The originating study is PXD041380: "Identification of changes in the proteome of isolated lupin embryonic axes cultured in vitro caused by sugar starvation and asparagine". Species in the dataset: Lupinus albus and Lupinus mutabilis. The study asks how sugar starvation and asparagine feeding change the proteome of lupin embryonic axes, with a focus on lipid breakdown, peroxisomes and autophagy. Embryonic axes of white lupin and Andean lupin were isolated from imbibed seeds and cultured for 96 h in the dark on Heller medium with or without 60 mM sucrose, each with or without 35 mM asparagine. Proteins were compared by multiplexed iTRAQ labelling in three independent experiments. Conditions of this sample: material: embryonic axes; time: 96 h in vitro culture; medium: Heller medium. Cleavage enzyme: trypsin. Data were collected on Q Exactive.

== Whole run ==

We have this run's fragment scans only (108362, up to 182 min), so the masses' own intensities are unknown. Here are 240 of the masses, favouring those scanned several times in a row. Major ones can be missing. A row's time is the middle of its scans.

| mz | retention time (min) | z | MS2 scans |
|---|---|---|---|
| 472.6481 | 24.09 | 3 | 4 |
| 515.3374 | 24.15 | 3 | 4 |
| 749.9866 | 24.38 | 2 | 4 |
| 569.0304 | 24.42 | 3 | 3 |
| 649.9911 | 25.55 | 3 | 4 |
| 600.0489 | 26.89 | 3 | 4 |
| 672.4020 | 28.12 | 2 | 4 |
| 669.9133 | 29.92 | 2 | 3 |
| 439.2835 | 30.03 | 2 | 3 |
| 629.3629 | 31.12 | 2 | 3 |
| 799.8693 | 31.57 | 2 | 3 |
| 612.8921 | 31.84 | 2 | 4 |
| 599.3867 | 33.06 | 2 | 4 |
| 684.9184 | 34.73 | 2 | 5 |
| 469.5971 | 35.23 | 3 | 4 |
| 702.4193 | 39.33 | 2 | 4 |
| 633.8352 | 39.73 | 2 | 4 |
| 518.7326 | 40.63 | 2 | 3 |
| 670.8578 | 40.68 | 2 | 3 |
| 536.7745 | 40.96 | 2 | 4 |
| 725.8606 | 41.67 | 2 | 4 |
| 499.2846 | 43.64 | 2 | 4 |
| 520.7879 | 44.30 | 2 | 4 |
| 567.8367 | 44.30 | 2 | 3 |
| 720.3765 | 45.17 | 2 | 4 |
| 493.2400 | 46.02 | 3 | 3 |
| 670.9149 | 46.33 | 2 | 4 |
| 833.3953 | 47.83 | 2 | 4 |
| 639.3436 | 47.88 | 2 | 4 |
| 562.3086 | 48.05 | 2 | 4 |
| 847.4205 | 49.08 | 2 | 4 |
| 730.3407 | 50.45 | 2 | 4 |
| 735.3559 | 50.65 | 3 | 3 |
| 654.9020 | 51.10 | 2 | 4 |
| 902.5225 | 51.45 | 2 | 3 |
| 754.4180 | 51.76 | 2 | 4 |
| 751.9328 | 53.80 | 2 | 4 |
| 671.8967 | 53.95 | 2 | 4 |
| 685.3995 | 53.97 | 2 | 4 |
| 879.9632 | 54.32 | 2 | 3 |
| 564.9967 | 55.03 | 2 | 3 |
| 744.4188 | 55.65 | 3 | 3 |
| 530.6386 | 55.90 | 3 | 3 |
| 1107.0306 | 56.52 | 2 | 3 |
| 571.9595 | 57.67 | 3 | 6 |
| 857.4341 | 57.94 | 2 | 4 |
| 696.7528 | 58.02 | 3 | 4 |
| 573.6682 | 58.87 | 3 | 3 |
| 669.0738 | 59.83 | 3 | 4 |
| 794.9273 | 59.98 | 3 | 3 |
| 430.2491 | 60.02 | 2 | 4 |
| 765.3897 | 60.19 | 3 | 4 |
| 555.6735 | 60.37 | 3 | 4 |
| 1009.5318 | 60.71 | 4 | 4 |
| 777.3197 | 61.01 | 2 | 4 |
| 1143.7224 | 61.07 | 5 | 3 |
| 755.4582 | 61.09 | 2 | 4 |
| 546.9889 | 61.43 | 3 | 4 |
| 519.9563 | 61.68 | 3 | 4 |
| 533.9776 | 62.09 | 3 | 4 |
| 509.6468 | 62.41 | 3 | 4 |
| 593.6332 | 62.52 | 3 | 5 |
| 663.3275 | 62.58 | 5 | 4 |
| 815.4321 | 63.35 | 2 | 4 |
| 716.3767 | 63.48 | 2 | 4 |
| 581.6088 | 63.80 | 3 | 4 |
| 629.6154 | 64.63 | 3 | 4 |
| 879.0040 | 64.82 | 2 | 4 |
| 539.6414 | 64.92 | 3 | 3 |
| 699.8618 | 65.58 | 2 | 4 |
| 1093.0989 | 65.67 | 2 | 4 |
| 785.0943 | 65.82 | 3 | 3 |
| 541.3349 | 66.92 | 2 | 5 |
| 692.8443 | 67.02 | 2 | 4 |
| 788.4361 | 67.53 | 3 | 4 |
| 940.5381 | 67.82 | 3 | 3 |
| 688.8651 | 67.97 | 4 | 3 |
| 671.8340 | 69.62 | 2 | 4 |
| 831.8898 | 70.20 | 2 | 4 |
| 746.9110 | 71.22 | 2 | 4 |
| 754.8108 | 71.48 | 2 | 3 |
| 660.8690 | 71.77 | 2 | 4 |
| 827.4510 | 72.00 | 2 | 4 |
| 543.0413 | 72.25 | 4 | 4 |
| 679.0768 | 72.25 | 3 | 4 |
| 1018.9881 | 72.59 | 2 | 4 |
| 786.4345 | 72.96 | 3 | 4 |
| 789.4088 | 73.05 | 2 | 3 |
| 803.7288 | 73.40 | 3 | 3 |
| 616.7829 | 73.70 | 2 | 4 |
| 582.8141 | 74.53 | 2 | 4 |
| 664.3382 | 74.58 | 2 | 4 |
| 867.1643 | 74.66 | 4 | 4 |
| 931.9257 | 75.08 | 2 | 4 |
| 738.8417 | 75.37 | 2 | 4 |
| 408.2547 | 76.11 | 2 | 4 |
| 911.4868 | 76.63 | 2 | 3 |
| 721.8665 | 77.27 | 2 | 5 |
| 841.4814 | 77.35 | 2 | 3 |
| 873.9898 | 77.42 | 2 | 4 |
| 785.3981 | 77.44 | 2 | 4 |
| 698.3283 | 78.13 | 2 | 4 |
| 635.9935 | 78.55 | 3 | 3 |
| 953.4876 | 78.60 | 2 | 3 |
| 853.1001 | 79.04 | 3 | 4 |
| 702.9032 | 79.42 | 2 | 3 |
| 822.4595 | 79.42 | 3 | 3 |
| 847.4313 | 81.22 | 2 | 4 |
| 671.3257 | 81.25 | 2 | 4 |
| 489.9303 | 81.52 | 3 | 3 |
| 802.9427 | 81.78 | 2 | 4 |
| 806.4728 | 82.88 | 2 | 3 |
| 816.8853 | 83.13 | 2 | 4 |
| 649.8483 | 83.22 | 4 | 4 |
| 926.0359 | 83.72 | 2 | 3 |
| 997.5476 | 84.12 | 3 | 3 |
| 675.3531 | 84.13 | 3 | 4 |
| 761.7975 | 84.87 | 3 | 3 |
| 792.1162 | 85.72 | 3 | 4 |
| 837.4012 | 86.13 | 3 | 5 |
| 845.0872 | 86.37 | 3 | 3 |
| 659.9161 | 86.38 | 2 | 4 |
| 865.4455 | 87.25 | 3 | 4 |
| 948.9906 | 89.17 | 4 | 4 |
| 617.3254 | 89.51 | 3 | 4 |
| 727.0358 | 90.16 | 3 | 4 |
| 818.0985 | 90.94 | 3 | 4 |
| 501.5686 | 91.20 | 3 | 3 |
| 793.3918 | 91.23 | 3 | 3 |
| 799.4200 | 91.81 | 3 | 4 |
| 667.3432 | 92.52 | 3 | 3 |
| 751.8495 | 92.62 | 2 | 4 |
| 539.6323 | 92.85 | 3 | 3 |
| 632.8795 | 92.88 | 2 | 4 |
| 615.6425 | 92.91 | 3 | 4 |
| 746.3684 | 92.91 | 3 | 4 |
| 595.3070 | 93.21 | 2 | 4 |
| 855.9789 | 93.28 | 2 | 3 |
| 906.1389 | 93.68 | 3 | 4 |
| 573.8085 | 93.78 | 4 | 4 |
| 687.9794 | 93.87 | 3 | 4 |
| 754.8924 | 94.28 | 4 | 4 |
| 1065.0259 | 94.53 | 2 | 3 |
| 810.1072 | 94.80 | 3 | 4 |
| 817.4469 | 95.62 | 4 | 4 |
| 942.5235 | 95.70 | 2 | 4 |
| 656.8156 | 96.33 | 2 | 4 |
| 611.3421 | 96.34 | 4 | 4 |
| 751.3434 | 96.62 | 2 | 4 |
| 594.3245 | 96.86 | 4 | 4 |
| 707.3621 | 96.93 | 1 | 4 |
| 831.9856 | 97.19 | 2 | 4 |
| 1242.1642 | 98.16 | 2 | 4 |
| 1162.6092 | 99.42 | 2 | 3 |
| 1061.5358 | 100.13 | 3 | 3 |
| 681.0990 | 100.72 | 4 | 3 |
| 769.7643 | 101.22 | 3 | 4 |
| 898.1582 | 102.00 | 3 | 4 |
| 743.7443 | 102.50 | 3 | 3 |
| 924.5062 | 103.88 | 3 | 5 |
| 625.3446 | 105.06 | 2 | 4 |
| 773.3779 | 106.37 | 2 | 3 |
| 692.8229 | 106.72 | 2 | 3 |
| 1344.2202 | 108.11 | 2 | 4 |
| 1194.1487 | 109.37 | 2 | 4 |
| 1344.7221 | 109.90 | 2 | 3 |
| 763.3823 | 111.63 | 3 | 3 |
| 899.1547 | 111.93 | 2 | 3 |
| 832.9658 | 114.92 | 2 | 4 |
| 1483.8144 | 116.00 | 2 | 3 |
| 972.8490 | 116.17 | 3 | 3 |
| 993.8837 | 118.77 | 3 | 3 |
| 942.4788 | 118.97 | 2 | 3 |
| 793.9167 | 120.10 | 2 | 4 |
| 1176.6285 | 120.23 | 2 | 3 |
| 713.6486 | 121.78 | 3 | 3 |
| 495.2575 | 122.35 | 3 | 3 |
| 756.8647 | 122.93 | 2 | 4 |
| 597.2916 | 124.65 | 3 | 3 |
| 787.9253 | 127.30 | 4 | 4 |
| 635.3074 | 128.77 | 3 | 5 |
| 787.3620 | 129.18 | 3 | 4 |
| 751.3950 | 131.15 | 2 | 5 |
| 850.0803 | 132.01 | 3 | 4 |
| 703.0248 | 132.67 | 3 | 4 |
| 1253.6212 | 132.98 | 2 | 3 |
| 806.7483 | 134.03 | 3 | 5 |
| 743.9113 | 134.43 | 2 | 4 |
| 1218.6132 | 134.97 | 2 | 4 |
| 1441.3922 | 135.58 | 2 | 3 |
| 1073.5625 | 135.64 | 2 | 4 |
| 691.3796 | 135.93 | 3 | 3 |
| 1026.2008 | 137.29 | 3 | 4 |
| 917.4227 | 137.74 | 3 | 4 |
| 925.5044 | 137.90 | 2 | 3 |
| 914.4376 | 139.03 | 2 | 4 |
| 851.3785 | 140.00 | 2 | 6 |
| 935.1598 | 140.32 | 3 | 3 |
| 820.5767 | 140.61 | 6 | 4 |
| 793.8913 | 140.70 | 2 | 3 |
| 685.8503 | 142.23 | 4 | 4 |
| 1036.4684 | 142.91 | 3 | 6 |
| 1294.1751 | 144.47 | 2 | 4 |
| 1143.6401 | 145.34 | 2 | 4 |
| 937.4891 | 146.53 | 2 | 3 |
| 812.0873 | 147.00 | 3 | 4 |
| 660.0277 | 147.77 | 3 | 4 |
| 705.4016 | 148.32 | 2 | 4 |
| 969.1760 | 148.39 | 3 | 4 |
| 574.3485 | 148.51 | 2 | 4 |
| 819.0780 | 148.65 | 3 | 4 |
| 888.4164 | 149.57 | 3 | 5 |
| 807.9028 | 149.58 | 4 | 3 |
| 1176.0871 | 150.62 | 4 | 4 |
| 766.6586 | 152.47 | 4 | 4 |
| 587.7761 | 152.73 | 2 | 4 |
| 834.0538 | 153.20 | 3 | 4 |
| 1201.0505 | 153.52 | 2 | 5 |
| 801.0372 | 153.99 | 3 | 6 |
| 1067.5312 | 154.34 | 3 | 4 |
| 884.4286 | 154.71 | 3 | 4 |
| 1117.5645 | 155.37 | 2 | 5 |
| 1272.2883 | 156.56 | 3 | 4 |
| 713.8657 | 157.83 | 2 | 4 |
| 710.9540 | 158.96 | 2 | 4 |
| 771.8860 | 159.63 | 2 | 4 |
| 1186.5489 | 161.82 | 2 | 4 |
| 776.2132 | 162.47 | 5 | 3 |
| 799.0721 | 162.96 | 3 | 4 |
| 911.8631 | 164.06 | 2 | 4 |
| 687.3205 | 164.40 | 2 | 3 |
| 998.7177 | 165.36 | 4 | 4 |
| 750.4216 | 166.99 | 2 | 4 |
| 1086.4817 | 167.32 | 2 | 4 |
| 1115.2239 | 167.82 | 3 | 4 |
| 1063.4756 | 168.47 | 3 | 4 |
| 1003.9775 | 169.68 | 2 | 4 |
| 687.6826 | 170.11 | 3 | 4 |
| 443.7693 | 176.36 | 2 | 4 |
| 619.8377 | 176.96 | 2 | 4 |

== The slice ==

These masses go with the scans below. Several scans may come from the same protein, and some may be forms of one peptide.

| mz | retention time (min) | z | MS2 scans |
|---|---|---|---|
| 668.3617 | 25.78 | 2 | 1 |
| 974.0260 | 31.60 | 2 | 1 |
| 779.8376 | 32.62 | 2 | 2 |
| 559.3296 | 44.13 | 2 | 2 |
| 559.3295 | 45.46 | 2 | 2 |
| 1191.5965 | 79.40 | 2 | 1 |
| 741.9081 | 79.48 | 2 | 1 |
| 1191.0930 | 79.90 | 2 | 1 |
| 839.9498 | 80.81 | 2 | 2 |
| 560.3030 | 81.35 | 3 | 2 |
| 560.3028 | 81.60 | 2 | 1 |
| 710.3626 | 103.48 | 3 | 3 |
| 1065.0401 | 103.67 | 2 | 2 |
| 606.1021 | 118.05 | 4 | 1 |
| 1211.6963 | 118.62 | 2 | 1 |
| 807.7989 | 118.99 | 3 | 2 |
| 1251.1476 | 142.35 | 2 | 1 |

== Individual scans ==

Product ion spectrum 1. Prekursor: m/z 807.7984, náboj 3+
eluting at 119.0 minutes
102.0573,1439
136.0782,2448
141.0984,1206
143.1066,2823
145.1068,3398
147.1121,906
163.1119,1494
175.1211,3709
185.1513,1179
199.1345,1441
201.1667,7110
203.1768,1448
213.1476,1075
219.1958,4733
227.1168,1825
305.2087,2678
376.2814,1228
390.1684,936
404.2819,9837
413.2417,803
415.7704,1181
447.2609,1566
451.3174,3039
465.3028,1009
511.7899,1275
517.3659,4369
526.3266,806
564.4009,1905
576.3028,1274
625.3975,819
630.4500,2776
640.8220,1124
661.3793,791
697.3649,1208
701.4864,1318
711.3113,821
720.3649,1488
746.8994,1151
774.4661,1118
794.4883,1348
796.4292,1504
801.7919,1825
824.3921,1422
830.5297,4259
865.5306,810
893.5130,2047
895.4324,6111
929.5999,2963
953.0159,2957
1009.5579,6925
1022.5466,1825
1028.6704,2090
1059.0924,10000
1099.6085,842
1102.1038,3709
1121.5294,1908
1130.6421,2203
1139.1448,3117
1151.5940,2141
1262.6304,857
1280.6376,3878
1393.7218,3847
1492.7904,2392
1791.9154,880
Annotated peaks: 175.1211 [y1], 893.5130 [y5], 447.2609 [y5++], 1022.5466 [y6], 1151.5940 [y7], 576.3028 [y7++], 1280.6376 [y8], 640.8220 [y8++], 1393.7218 [y9], 697.3649 [y9++], 1492.7904 [y10], 746.8994 [y10++], 796.4292 [y11++], 953.0159 [y14++], 1009.5579 [y15++], 404.2819 [b1], 517.3659 [b2], 630.4500 [b3], 701.4864 [b4], 830.5297 [b5], 929.5999 [b6], 1028.6704 [b7], 1262.6304 [y8-H2O], 801.7919 [prec-H2O+++], 413.2417 [IAEV internal]
ID: [iTRAQ8plex]-VIIAEVVIEEEGNK[iTRAQ8plex]DR
Probability: 0.99

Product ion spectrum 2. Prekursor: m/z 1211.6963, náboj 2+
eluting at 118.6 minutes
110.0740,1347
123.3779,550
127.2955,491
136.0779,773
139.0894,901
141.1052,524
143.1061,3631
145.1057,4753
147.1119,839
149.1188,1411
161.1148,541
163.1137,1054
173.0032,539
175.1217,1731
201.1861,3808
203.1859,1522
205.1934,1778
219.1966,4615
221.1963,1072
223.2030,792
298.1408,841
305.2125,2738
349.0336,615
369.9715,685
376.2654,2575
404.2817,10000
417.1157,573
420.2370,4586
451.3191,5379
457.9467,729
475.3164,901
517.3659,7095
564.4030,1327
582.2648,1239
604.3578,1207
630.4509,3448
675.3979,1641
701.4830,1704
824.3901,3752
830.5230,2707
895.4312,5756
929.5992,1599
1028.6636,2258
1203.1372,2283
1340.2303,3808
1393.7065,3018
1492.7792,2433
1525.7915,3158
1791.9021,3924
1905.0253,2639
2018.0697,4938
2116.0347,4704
Annotated peaks: 175.1217 [y1], 1393.7065 [y9], 1492.7792 [y10], 1905.0253 [y14], 2018.0697 [y15], 404.2817 [b1], 517.3659 [b2], 630.4509 [b3], 701.4830 [b4], 830.5230 [b5], 929.5992 [b6], 1028.6636 [b7], 305.2125 [intact tag]
ID: [iTRAQ8plex]-VIIAEVVIEEEGNK[iTRAQ8plex]DR selected as M+1
Probability: 0.99

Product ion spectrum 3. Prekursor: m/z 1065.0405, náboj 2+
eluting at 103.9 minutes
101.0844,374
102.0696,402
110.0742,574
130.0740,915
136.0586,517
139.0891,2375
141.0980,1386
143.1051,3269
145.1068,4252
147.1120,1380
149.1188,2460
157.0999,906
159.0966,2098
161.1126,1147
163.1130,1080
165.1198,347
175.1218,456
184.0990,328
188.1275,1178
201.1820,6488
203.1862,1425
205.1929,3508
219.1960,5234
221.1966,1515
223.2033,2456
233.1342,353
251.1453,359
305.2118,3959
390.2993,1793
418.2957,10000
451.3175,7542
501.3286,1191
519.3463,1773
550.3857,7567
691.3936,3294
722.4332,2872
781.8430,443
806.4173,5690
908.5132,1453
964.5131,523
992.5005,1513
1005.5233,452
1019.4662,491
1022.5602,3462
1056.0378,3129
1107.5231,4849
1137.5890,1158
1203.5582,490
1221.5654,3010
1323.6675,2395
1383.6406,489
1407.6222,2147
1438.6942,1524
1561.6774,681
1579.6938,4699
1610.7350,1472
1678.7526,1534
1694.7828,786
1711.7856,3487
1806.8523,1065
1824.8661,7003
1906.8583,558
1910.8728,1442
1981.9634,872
Annotated peaks: 451.3175 [y1], 550.3857 [y2], 722.4332 [y4], 908.5132 [y5], 1022.5602 [y6], 1137.5890 [y7], 1323.6675 [y8], 1438.6942 [y9], 1610.7350 [y11], 1711.7856 [y12], 418.2957 [b1], 519.3463 [b2], 691.3936 [b4], 806.4173 [b5], 992.5005 [b6], 1107.5231 [b7], 1221.5654 [b8], 1579.6938 [b11], 1678.7526 [b12], 1005.5233 [y6-NH3], 501.3286 [b2-H2O], 1203.5582 [b8-H2O], 1561.6774 [b11-H2O], 390.2993 [a1], 1056.0378 [prec-H2O++], 305.2118 [intact tag]
ID: [iTRAQ8plex]-ITGDDWDNWGDVK[iTRAQ8plex]
Probability: 0.99

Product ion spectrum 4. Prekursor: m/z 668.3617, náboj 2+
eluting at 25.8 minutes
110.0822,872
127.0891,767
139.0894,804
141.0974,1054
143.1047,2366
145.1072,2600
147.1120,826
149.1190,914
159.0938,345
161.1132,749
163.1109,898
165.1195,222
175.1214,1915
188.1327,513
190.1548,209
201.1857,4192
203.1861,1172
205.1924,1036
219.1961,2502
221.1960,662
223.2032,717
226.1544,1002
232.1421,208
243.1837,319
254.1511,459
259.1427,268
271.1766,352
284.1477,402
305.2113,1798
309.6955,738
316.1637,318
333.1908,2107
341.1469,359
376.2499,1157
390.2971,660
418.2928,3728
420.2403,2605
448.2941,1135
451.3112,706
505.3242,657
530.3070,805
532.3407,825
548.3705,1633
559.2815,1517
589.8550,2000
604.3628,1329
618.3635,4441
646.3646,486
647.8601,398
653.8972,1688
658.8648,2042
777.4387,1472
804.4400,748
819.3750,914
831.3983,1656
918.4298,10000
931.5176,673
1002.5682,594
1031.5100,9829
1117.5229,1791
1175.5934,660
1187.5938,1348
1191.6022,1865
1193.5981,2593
Annotated peaks: 175.1214 [y1], 333.1908 [y3], 559.2815 [y5], 831.3983 [y8], 918.4298 [y9], 418.2928 [b1], 505.3242 [b2], 777.4387 [b5], 259.1427 [y2-NH3], 316.1637 [y3-NH3], 390.2971 [a1], 548.3705 [a3], 341.1469 [NPE internal], 305.2113 [intact tag]
ID: [iTRAQ8plex]-ISASNPEGTR
Probability: 0.55

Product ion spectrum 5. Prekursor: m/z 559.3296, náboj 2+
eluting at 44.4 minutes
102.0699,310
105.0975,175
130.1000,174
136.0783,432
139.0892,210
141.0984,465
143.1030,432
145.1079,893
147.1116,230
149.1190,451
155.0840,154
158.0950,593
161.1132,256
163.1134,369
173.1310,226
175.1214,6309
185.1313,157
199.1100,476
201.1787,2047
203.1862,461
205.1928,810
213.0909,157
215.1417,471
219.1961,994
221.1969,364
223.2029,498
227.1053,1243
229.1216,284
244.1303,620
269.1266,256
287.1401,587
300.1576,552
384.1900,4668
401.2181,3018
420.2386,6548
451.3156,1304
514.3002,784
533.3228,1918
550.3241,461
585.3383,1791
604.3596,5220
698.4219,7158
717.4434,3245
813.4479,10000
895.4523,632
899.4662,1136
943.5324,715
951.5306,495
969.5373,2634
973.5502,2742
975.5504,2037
Annotated peaks: 175.1214 [y1], 401.2181 [y3], 514.3002 [y4], 585.3383 [y5], 698.4219 [y6], 420.2386 [b1], 533.3228 [b2], 604.3596 [b3], 717.4434 [b4], 943.5324 [b6], 158.0950 [y1-NH3], 287.1401 [y2-NH3], 384.1900 [y3-NH3], 550.3241 [prec-H2O++]
ID: [iTRAQ8plex]-DIAIPER
Probability: 0.95

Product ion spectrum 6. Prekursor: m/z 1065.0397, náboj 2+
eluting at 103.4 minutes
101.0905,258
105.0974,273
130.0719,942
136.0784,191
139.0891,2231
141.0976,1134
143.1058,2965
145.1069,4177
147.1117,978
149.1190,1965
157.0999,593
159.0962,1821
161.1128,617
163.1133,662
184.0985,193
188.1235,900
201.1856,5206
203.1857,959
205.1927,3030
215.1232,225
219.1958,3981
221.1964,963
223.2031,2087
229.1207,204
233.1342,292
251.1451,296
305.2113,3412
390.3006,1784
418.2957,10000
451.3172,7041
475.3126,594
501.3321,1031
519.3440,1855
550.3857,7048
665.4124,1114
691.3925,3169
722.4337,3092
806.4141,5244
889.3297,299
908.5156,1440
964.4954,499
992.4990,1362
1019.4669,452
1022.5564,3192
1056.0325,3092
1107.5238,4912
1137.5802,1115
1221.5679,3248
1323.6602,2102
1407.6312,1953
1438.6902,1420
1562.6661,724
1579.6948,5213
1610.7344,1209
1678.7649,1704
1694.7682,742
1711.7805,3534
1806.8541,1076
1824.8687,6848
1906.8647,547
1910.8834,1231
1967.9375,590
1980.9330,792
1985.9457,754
The same precursor as scan 3. Shared peaks include scan 3's y4, y5, y6, y7, y8, y9, y11 and y12.
Annotated peaks: 451.3172 [y1], 550.3857 [y2], 665.4124 [y3], 722.4337 [y4], 908.5156 [y5], 1022.5564 [y6], 1137.5802 [y7], 1323.6602 [y8], 1438.6902 [y9], 1610.7344 [y11], 1711.7805 [y12], 418.2957 [b1], 519.3440 [b2], 691.3925 [b4], 806.4141 [b5], 992.4990 [b6], 1107.5238 [b7], 1221.5679 [b8], 1579.6948 [b11], 1678.7649 [b12], 1694.7682 [y12-NH3], 501.3321 [b2-H2O], 1562.6661 [b11-NH3], 390.3006 [a1], 1056.0325 [prec-H2O++], 305.2113 [intact tag]
ID: [iTRAQ8plex]-ITGDDWDNWGDVK[iTRAQ8plex]
Probability: 0.99

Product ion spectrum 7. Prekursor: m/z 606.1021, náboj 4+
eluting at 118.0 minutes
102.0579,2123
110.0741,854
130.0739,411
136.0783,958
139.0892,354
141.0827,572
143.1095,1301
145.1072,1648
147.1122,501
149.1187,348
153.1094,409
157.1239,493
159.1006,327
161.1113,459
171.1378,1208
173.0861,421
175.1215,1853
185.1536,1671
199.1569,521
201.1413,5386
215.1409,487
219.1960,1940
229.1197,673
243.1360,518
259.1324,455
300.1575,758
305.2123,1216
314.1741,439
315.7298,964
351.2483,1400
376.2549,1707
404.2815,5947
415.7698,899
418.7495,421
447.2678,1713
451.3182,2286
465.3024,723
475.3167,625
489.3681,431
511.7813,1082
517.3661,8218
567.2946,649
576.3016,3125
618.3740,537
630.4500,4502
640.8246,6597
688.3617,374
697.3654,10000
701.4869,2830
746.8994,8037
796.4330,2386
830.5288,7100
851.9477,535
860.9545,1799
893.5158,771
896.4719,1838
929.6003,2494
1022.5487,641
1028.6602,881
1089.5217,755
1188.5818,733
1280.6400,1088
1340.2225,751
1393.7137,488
Same neutral mass as scan 1, in a different charge state. Shared peaks include that scan's y6, y7++, y8, y8++, y9, y9++, y10++ and y11++.
Annotated peaks: 175.1215 [y1], 418.7495 [y4++], 893.5158 [y5], 1022.5487 [y6], 511.7813 [y6++], 576.3016 [y7++], 1280.6400 [y8], 640.8246 [y8++], 1393.7137 [y9], 697.3654 [y9++], 746.8994 [y10++], 796.4330 [y11++], 860.9545 [y12++], 896.4719 [y13++], 404.2815 [b1], 517.3661 [b2], 630.4500 [b3], 701.4869 [b4], 830.5288 [b5], 929.6003 [b6], 1028.6602 [b7], 567.2946 [y7-H2O++], 688.3617 [y9-H2O++], 851.9477 [y12-H2O++], 489.3681 [a2], 215.1409 [IE-CO internal], 229.1197 [EV internal], 243.1360 [IE internal], 300.1575 [AEV internal], 314.1741 [IAE internal], 305.2123 [intact tag]
ID: [iTRAQ8plex]-VIIAEVVIEEEGNK[iTRAQ8plex]DR
Probability: 0.99

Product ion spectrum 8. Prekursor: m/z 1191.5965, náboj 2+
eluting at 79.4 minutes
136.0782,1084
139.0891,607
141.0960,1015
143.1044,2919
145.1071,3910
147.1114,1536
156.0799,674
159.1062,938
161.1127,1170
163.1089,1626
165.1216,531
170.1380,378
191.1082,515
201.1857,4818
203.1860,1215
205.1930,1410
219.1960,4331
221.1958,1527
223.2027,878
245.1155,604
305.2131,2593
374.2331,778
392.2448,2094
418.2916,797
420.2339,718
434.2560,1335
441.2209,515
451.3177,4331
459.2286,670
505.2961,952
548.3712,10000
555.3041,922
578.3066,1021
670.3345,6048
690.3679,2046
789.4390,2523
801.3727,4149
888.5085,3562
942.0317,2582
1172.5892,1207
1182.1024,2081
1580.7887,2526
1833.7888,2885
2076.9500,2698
Annotated peaks: 451.3177 [y1], 548.3712 [y2], 1580.7887 [y12], 392.2448 [b1], 555.3041 [b2], 670.3345 [b3], 801.3727 [b4], 1833.7888 [b14], 1182.1024 [prec-H2O++], 136.0782 [imm(Y)], 305.2131 [intact tag]
ID: [iTRAQ8plex]-SYDMPSTMESASLEPK[iTRAQ8plex] selected as M+1
Probability: 0.85

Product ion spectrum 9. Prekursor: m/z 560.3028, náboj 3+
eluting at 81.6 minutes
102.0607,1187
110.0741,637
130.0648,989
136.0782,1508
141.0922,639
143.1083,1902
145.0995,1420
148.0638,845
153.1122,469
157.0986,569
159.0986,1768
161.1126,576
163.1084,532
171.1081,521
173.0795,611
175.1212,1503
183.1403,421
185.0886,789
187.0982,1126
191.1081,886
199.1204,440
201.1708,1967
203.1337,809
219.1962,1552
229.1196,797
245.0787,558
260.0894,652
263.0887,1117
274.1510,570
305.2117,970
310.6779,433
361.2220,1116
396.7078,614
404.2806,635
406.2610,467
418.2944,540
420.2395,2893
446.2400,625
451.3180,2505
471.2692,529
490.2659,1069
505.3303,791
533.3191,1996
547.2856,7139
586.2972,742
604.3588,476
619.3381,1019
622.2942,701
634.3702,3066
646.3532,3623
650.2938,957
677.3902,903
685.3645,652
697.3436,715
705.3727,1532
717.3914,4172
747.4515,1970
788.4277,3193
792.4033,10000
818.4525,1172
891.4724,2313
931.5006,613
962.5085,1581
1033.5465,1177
Annotated peaks: 175.1212 [y1], 361.2220 [y3], 490.2659 [y4], 547.2856 [y5], 646.3532 [y6], 717.3914 [y7], 788.4277 [y8], 420.2395 [b1], 792.4033 [b5], 891.4724 [b6], 962.5085 [b7], 1033.5465 [b8], 157.0986 [VG internal], 229.1196 [EV internal], 305.2117 [intact tag]
ID: [iTRAQ8plex]-DVSGEVAAVGESVR
Probability: 0.99

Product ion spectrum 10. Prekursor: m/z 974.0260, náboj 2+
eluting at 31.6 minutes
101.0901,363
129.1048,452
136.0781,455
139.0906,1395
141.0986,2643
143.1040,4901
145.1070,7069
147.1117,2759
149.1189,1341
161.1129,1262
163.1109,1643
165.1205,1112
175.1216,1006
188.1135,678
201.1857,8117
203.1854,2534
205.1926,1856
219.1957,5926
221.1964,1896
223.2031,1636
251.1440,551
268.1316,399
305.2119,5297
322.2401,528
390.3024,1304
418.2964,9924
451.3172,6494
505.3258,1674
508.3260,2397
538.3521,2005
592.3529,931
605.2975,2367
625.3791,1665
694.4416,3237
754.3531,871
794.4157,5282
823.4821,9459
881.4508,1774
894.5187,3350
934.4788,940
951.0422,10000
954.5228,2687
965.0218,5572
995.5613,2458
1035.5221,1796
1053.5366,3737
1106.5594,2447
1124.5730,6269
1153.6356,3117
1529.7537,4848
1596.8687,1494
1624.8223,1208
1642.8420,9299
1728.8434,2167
Annotated peaks: 451.3172 [y1], 538.3521 [y2], 625.3791 [y3], 823.4821 [y5], 894.5187 [y6], 995.5613 [y7], 1153.6356 [y9], 1529.7537 [y13], 418.2964 [b1], 505.3258 [b2], 794.4157 [b5], 881.4508 [b6], 1053.5366 [b8], 1124.5730 [b9], 934.4788 [b7-H2O], 1035.5221 [b8-H2O], 1106.5594 [b9-H2O], 390.3024 [a1], 965.0218 [prec-H2O++], 305.2119 [intact tag]
ID: [iTRAQ8plex]-ISSSDSATAPTSSK[iTRAQ8plex]
Probability: 0.99

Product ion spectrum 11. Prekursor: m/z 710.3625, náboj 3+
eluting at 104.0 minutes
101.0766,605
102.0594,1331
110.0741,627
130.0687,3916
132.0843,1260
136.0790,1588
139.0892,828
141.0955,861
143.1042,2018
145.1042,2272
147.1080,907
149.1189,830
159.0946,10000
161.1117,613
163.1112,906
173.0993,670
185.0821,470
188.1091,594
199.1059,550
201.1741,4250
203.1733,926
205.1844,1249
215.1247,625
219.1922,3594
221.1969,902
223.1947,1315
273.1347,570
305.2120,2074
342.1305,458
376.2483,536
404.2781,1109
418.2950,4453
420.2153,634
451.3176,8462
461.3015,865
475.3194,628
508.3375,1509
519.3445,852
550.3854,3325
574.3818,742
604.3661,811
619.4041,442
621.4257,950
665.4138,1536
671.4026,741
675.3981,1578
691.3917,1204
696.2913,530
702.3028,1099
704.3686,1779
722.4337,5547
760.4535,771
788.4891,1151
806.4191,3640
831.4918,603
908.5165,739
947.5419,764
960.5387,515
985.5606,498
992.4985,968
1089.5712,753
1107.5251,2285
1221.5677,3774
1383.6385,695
Same neutral mass as scan 3, in a different charge state and at about the same time. Recurring here: that scan's b5, b6, b7, b8, y1, y2, y4 and y5.
Annotated peaks: 451.3176 [y1], 550.3854 [y2], 665.4138 [y3], 722.4337 [y4], 908.5165 [y5], 418.2950 [b1], 519.3445 [b2], 691.3917 [b4], 806.4191 [b5], 992.4985 [b6], 1107.5251 [b7], 1221.5677 [b8], 305.2120 [intact tag]
ID: [iTRAQ8plex]-ITGDDWDNWGDVK[iTRAQ8plex]
Probability: 0.99

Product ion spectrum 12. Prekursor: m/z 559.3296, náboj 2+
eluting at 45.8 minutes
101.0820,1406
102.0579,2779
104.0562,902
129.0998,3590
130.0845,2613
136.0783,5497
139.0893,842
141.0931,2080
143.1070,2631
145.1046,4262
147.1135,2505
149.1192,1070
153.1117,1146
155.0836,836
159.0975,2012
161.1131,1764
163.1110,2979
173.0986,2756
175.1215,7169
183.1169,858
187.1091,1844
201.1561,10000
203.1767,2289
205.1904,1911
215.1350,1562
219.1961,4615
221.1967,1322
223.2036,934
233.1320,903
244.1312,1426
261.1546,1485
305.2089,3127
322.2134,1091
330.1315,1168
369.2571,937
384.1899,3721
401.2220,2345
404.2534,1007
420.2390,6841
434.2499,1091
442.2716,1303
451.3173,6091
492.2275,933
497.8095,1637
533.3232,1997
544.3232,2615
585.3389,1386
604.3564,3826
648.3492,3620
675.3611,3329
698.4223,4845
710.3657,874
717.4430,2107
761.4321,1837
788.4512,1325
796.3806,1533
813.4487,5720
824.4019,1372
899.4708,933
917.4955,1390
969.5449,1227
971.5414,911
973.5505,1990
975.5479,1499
The same precursor as scan 5. The peaks in common include that scan's b1, b2, b3, b4, y1, y3, y5 and y6.
Annotated peaks: 175.1215 [y1], 401.2220 [y3], 585.3389 [y5], 698.4223 [y6], 420.2390 [b1], 533.3232 [b2], 604.3564 [b3], 717.4430 [b4], 384.1899 [y3-NH3]
ID: [iTRAQ8plex]-DIAIPER
Probability: 0.90

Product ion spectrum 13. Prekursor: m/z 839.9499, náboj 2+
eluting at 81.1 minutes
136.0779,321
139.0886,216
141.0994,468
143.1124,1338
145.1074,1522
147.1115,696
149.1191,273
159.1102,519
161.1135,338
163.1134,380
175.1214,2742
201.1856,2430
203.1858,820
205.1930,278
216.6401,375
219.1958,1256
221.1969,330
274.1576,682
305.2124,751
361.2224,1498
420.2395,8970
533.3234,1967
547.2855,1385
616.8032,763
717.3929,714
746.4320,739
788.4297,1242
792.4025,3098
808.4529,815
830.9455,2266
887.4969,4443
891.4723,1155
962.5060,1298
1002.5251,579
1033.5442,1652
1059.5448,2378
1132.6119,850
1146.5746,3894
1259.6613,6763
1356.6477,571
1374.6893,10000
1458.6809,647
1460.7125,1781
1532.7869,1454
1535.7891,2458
Same neutral mass as scan 9, in a different charge state. Shared peaks include scan 9's b6, b7, b8, y1, y3, y5, y7 and y8.
Annotated peaks: 175.1214 [y1], 361.2224 [y3], 547.2855 [y5], 717.3929 [y7], 788.4297 [y8], 887.4969 [y9], 1259.6613 [y13], 420.2395 [b1], 792.4025 [b5], 891.4723 [b6], 962.5060 [b7], 1033.5442 [b8], 1132.6119 [b9], 830.9455 [prec-H2O++], 305.2124 [intact tag]
ID: [iTRAQ8plex]-DVSGEVAAVGESVR
Probability: 0.99

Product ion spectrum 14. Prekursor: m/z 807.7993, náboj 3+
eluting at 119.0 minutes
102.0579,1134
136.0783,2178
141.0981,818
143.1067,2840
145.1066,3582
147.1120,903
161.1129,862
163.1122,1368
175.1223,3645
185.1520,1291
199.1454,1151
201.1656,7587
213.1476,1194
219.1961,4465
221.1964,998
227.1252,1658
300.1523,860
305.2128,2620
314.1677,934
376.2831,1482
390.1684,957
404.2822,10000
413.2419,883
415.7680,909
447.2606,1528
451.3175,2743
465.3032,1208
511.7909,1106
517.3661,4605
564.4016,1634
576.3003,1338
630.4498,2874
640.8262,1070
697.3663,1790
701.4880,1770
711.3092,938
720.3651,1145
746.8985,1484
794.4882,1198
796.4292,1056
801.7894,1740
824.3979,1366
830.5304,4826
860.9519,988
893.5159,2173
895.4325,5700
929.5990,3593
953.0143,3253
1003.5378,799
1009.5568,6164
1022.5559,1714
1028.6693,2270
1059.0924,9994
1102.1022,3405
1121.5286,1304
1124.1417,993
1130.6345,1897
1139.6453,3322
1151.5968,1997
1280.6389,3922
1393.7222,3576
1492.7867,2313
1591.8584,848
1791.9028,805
Same precursor as scan 1 and at about the same time. Shared peaks include that scan's y8++, y9, y9++, y10, y10++, y11++, y14++ and y15++.
Annotated peaks: 175.1223 [y1], 893.5159 [y5], 447.2606 [y5++], 1022.5559 [y6], 1151.5968 [y7], 576.3003 [y7++], 1280.6389 [y8], 640.8262 [y8++], 1393.7222 [y9], 697.3663 [y9++], 1492.7867 [y10], 746.8985 [y10++], 1591.8584 [y11], 796.4292 [y11++], 860.9519 [y12++], 953.0143 [y14++], 1009.5568 [y15++], 404.2822 [b1], 517.3661 [b2], 630.4498 [b3], 701.4880 [b4], 830.5304 [b5], 929.5990 [b6], 1028.6693 [b7], 1124.1417 [b15++], 376.2831 [a1], 801.7894 [prec-H2O+++], 199.1454 [VV internal], 413.2419 [IAEV internal], 305.2128 [intact tag]
ID: [iTRAQ8plex]-VIIAEVVIEEEGNK[iTRAQ8plex]DR
Probability: 0.99

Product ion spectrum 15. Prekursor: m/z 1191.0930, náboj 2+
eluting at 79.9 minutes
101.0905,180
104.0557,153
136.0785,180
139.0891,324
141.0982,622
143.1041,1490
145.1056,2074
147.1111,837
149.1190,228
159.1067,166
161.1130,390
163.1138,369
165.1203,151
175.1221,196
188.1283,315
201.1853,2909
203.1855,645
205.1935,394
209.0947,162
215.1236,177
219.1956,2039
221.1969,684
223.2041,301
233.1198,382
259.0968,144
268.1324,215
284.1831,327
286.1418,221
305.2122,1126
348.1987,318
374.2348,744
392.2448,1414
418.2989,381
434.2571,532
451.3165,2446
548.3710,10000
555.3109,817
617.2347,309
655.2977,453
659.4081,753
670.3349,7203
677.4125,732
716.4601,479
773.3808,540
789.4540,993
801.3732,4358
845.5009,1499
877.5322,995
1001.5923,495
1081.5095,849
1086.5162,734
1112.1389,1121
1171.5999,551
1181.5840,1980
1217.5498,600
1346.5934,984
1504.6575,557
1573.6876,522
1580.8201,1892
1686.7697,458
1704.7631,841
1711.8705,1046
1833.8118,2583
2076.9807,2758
Annotated peaks: 451.3165 [y1], 548.3710 [y2], 677.4125 [y3], 877.5322 [y5], 1580.8201 [y12], 1711.8705 [y13], 392.2448 [b1], 555.3109 [b2], 670.3349 [b3], 801.3732 [b4], 1086.5162 [b7], 1217.5498 [b8], 1346.5934 [b9], 1504.6575 [b11], 1704.7631 [b13], 1833.8118 [b14], 659.4081 [y3-H2O], 1573.6876 [b12-H2O], 1686.7697 [b13-H2O], 773.3808 [a4], 286.1418 [PST internal], 104.0557 [imm(M)], 136.0785 [imm(Y)], 305.2122 [intact tag]
ID: [iTRAQ8plex]-SYDMPSTMESASLEPK[iTRAQ8plex]
Probability: 0.99

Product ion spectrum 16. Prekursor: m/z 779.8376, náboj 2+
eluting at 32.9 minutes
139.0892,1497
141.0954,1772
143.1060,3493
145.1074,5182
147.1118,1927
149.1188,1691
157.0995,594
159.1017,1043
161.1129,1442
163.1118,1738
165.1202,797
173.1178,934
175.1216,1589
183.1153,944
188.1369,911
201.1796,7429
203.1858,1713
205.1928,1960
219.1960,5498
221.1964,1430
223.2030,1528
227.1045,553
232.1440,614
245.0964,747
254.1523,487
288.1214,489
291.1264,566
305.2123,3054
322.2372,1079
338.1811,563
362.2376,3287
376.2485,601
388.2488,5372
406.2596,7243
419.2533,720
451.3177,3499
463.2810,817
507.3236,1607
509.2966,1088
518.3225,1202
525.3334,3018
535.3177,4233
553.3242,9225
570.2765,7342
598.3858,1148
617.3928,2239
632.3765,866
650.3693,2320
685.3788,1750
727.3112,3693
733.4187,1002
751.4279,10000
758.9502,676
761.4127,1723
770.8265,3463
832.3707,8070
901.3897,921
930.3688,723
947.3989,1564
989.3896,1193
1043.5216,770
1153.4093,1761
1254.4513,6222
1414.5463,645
Annotated peaks: 175.1216 [y1], 232.1440 [y2], 570.2765 [y6], 832.3707 [y8], 947.3989 [y9], 1153.4093 [y11], 406.2596 [b1], 463.2810 [b2], 727.3112 [b4], 989.3896 [b6], 930.3688 [y9-NH3], 770.8265 [prec-H2O++], 305.2123 [intact tag]
ID: [iTRAQ8plex]-TGC[Methylthio]N[Deamidated]FDGSGHGR
Probability: 0.99

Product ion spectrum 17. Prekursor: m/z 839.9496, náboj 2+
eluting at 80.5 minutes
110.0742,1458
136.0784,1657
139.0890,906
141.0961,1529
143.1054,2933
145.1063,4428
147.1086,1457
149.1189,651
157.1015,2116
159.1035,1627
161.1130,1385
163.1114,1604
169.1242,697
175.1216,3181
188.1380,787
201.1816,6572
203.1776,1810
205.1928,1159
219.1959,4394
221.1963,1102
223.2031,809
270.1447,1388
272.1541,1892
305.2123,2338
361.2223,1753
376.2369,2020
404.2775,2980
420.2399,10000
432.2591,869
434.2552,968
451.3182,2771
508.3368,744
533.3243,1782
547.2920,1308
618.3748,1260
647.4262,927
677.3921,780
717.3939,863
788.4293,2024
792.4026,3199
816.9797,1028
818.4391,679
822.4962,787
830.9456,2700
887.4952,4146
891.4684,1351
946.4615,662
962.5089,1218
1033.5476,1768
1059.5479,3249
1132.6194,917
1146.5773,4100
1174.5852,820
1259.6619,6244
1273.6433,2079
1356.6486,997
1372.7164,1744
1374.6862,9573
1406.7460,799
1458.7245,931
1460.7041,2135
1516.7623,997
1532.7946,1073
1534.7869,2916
The same precursor as scan 13. Recurring here: that scan's b9, y1, y3, y5, y7, y8, y9 and y13.
Annotated peaks: 175.1216 [y1], 361.2223 [y3], 547.2920 [y5], 717.3939 [y7], 788.4293 [y8], 887.4952 [y9], 1259.6619 [y13], 420.2399 [b1], 792.4026 [b5], 891.4684 [b6], 962.5089 [b7], 1033.5476 [b8], 1132.6194 [b9], 830.9456 [prec-H2O++], 305.2123 [intact tag]
ID: [iTRAQ8plex]-DVSGEVAAVGESVR
Probability: 0.99

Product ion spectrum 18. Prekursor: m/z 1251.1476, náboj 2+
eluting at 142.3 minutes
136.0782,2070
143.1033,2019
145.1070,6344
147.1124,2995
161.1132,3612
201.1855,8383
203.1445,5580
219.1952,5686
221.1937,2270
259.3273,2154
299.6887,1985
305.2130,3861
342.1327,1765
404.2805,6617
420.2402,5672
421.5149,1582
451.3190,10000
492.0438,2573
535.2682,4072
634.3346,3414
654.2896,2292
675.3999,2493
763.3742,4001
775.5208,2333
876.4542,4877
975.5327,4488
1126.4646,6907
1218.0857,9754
Annotated peaks: no assignments
ID: none found

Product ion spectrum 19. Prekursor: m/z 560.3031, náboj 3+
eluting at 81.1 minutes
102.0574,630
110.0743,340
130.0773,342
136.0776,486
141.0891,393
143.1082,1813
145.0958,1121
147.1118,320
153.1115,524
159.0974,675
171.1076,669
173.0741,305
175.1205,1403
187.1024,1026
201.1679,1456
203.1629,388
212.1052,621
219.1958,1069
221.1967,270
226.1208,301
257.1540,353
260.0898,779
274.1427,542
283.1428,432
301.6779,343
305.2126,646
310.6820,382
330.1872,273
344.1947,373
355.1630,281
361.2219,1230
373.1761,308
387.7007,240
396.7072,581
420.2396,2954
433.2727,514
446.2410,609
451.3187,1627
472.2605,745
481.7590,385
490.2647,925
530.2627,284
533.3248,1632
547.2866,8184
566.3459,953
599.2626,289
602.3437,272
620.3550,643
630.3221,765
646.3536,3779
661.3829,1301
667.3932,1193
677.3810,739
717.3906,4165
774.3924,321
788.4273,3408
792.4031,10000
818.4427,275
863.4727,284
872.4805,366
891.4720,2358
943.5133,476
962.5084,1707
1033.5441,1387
The same precursor as scan 9. Recurring here: that scan's b8, y1, y3, y4, y5, y6, y7 and y8.
Annotated peaks: 175.1205 [y1], 361.2219 [y3], 490.2647 [y4], 547.2866 [y5], 274.1427 [y5++], 646.3536 [y6], 717.3906 [y7], 788.4273 [y8], 630.3221 [y13++], 420.2396 [b1], 792.4031 [b5], 891.4720 [b6], 962.5084 [b7], 1033.5441 [b8], 344.1947 [y3-NH3], 472.2605 [y4-H2O], 530.2627 [y5-NH3], 774.3924 [b5-H2O], 863.4727 [a6], 305.2126 [intact tag]
ID: [iTRAQ8plex]-DVSGEVAAVGESVR
Probability: 0.99

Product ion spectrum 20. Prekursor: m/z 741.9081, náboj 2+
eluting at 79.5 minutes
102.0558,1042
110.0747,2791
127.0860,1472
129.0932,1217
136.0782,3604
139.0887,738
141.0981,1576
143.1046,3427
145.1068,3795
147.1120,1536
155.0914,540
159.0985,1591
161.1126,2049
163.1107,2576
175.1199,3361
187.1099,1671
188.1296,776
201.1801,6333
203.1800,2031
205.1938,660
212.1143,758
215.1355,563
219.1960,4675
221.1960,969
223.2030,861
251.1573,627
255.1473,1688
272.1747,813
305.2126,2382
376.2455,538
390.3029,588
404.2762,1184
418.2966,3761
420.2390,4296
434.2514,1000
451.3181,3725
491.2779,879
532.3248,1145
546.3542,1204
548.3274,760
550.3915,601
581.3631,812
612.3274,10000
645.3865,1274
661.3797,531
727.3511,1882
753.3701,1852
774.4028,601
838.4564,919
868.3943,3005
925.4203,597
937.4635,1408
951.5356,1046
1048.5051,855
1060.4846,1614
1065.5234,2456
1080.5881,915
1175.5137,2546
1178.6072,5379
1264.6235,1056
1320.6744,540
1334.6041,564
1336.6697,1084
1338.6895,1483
Annotated peaks: 175.1199 [y1], 774.4028 [y6], 937.4635 [y7], 1065.5234 [y8], 418.2966 [b1], 546.3542 [b2], 838.4564 [b4], 951.5356 [b5], 1080.5881 [b6], 1048.5051 [y8-NH3], 390.3029 [a1], 102.0558 [imm(E)], 136.0782 [imm(Y)], 305.2126 [intact tag]
ID: [iTRAQ8plex]-LQYELEVER
Probability: 0.99

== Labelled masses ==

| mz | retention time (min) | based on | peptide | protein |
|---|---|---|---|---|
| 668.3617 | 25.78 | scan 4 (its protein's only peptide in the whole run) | [iTRAQ8plex]-ISASNPEGTR (uncertain) | Ubiquitin-fold modifier-conjugating enzyme 1 (A0A6A4Q6G8), if the peptide is right (rests on one peptide) |
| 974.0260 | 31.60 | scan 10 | [iTRAQ8plex]-ISSSDSATAPTSSK[iTRAQ8plex] | TPX2 C-terminal domain-containing protein (A0A6A4PQ29) |
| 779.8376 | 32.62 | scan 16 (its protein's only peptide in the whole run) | [iTRAQ8plex]-TGC[Methylthio]N[Deamidated]FDGSGHGR | Thaumatin-like protein (A0AAV1YG16) (rests on one peptide) |
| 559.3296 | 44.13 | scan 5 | [iTRAQ8plex]-DIAIPER | Alpha-galactosidase (A0A6A4ND56) |
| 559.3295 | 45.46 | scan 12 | [iTRAQ8plex]-DIAIPER | Alpha-galactosidase (A0A6A4ND56) |
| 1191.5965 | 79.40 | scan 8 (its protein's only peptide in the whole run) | [iTRAQ8plex]-SYDMPSTMESASLEPK[iTRAQ8plex] selected as M+1 | Serine-threonine kinase receptor-associated protein (A0A6A4PJY9) (rests on one peptide) |
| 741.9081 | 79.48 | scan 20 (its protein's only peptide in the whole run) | [iTRAQ8plex]-LQYELEVER | Putative S-layer domain-containing protein (A0A6A4QV64) (rests on one peptide) |
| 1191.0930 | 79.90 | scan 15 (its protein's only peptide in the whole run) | [iTRAQ8plex]-SYDMPSTMESASLEPK[iTRAQ8plex] | Serine-threonine kinase receptor-associated protein (A0A6A4PJY9) (rests on one peptide) |
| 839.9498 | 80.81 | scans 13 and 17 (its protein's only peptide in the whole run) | [iTRAQ8plex]-DVSGEVAAVGESVR | Putative NAD(P)-binding domain, polyketide synthase, enoylreductase domain-containing protein (A0A6A4N8L8) (rests on one peptide) |
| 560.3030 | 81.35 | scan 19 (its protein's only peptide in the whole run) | [iTRAQ8plex]-DVSGEVAAVGESVR | Putative NAD(P)-binding domain, polyketide synthase, enoylreductase domain-containing protein (A0A6A4N8L8) (rests on one peptide) |
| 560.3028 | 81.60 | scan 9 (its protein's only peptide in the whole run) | [iTRAQ8plex]-DVSGEVAAVGESVR | Putative NAD(P)-binding domain, polyketide synthase, enoylreductase domain-containing protein (A0A6A4N8L8) (rests on one peptide) |
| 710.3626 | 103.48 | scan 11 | [iTRAQ8plex]-ITGDDWDNWGDVK[iTRAQ8plex] | Alpha-galactosidase (A0A6A4ND56) |
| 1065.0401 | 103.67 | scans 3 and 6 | [iTRAQ8plex]-ITGDDWDNWGDVK[iTRAQ8plex] | Alpha-galactosidase (A0A6A4ND56) |
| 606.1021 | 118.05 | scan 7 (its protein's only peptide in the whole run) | [iTRAQ8plex]-VIIAEVVIEEEGNK[iTRAQ8plex]DR | Uncharacterized protein (A0AAV1WWL0) (rests on one peptide) |
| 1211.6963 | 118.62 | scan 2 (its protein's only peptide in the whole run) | [iTRAQ8plex]-VIIAEVVIEEEGNK[iTRAQ8plex]DR selected as M+1 | Uncharacterized protein (A0AAV1WWL0) (rests on one peptide) |
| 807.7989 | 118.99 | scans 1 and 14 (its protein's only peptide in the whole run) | [iTRAQ8plex]-VIIAEVVIEEEGNK[iTRAQ8plex]DR | Uncharacterized protein (A0AAV1WWL0) (rests on one peptide) |
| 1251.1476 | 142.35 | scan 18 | unknown | - |

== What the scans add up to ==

- Scans 3, 5, 6, 11 and 12: 2 peptides of Alpha-galactosidase (Lalb_Chr23g0277621, A0A6A4ND56, Lupinus albus). These scans cover residues 173-179 and 273-285 of its 637 residues.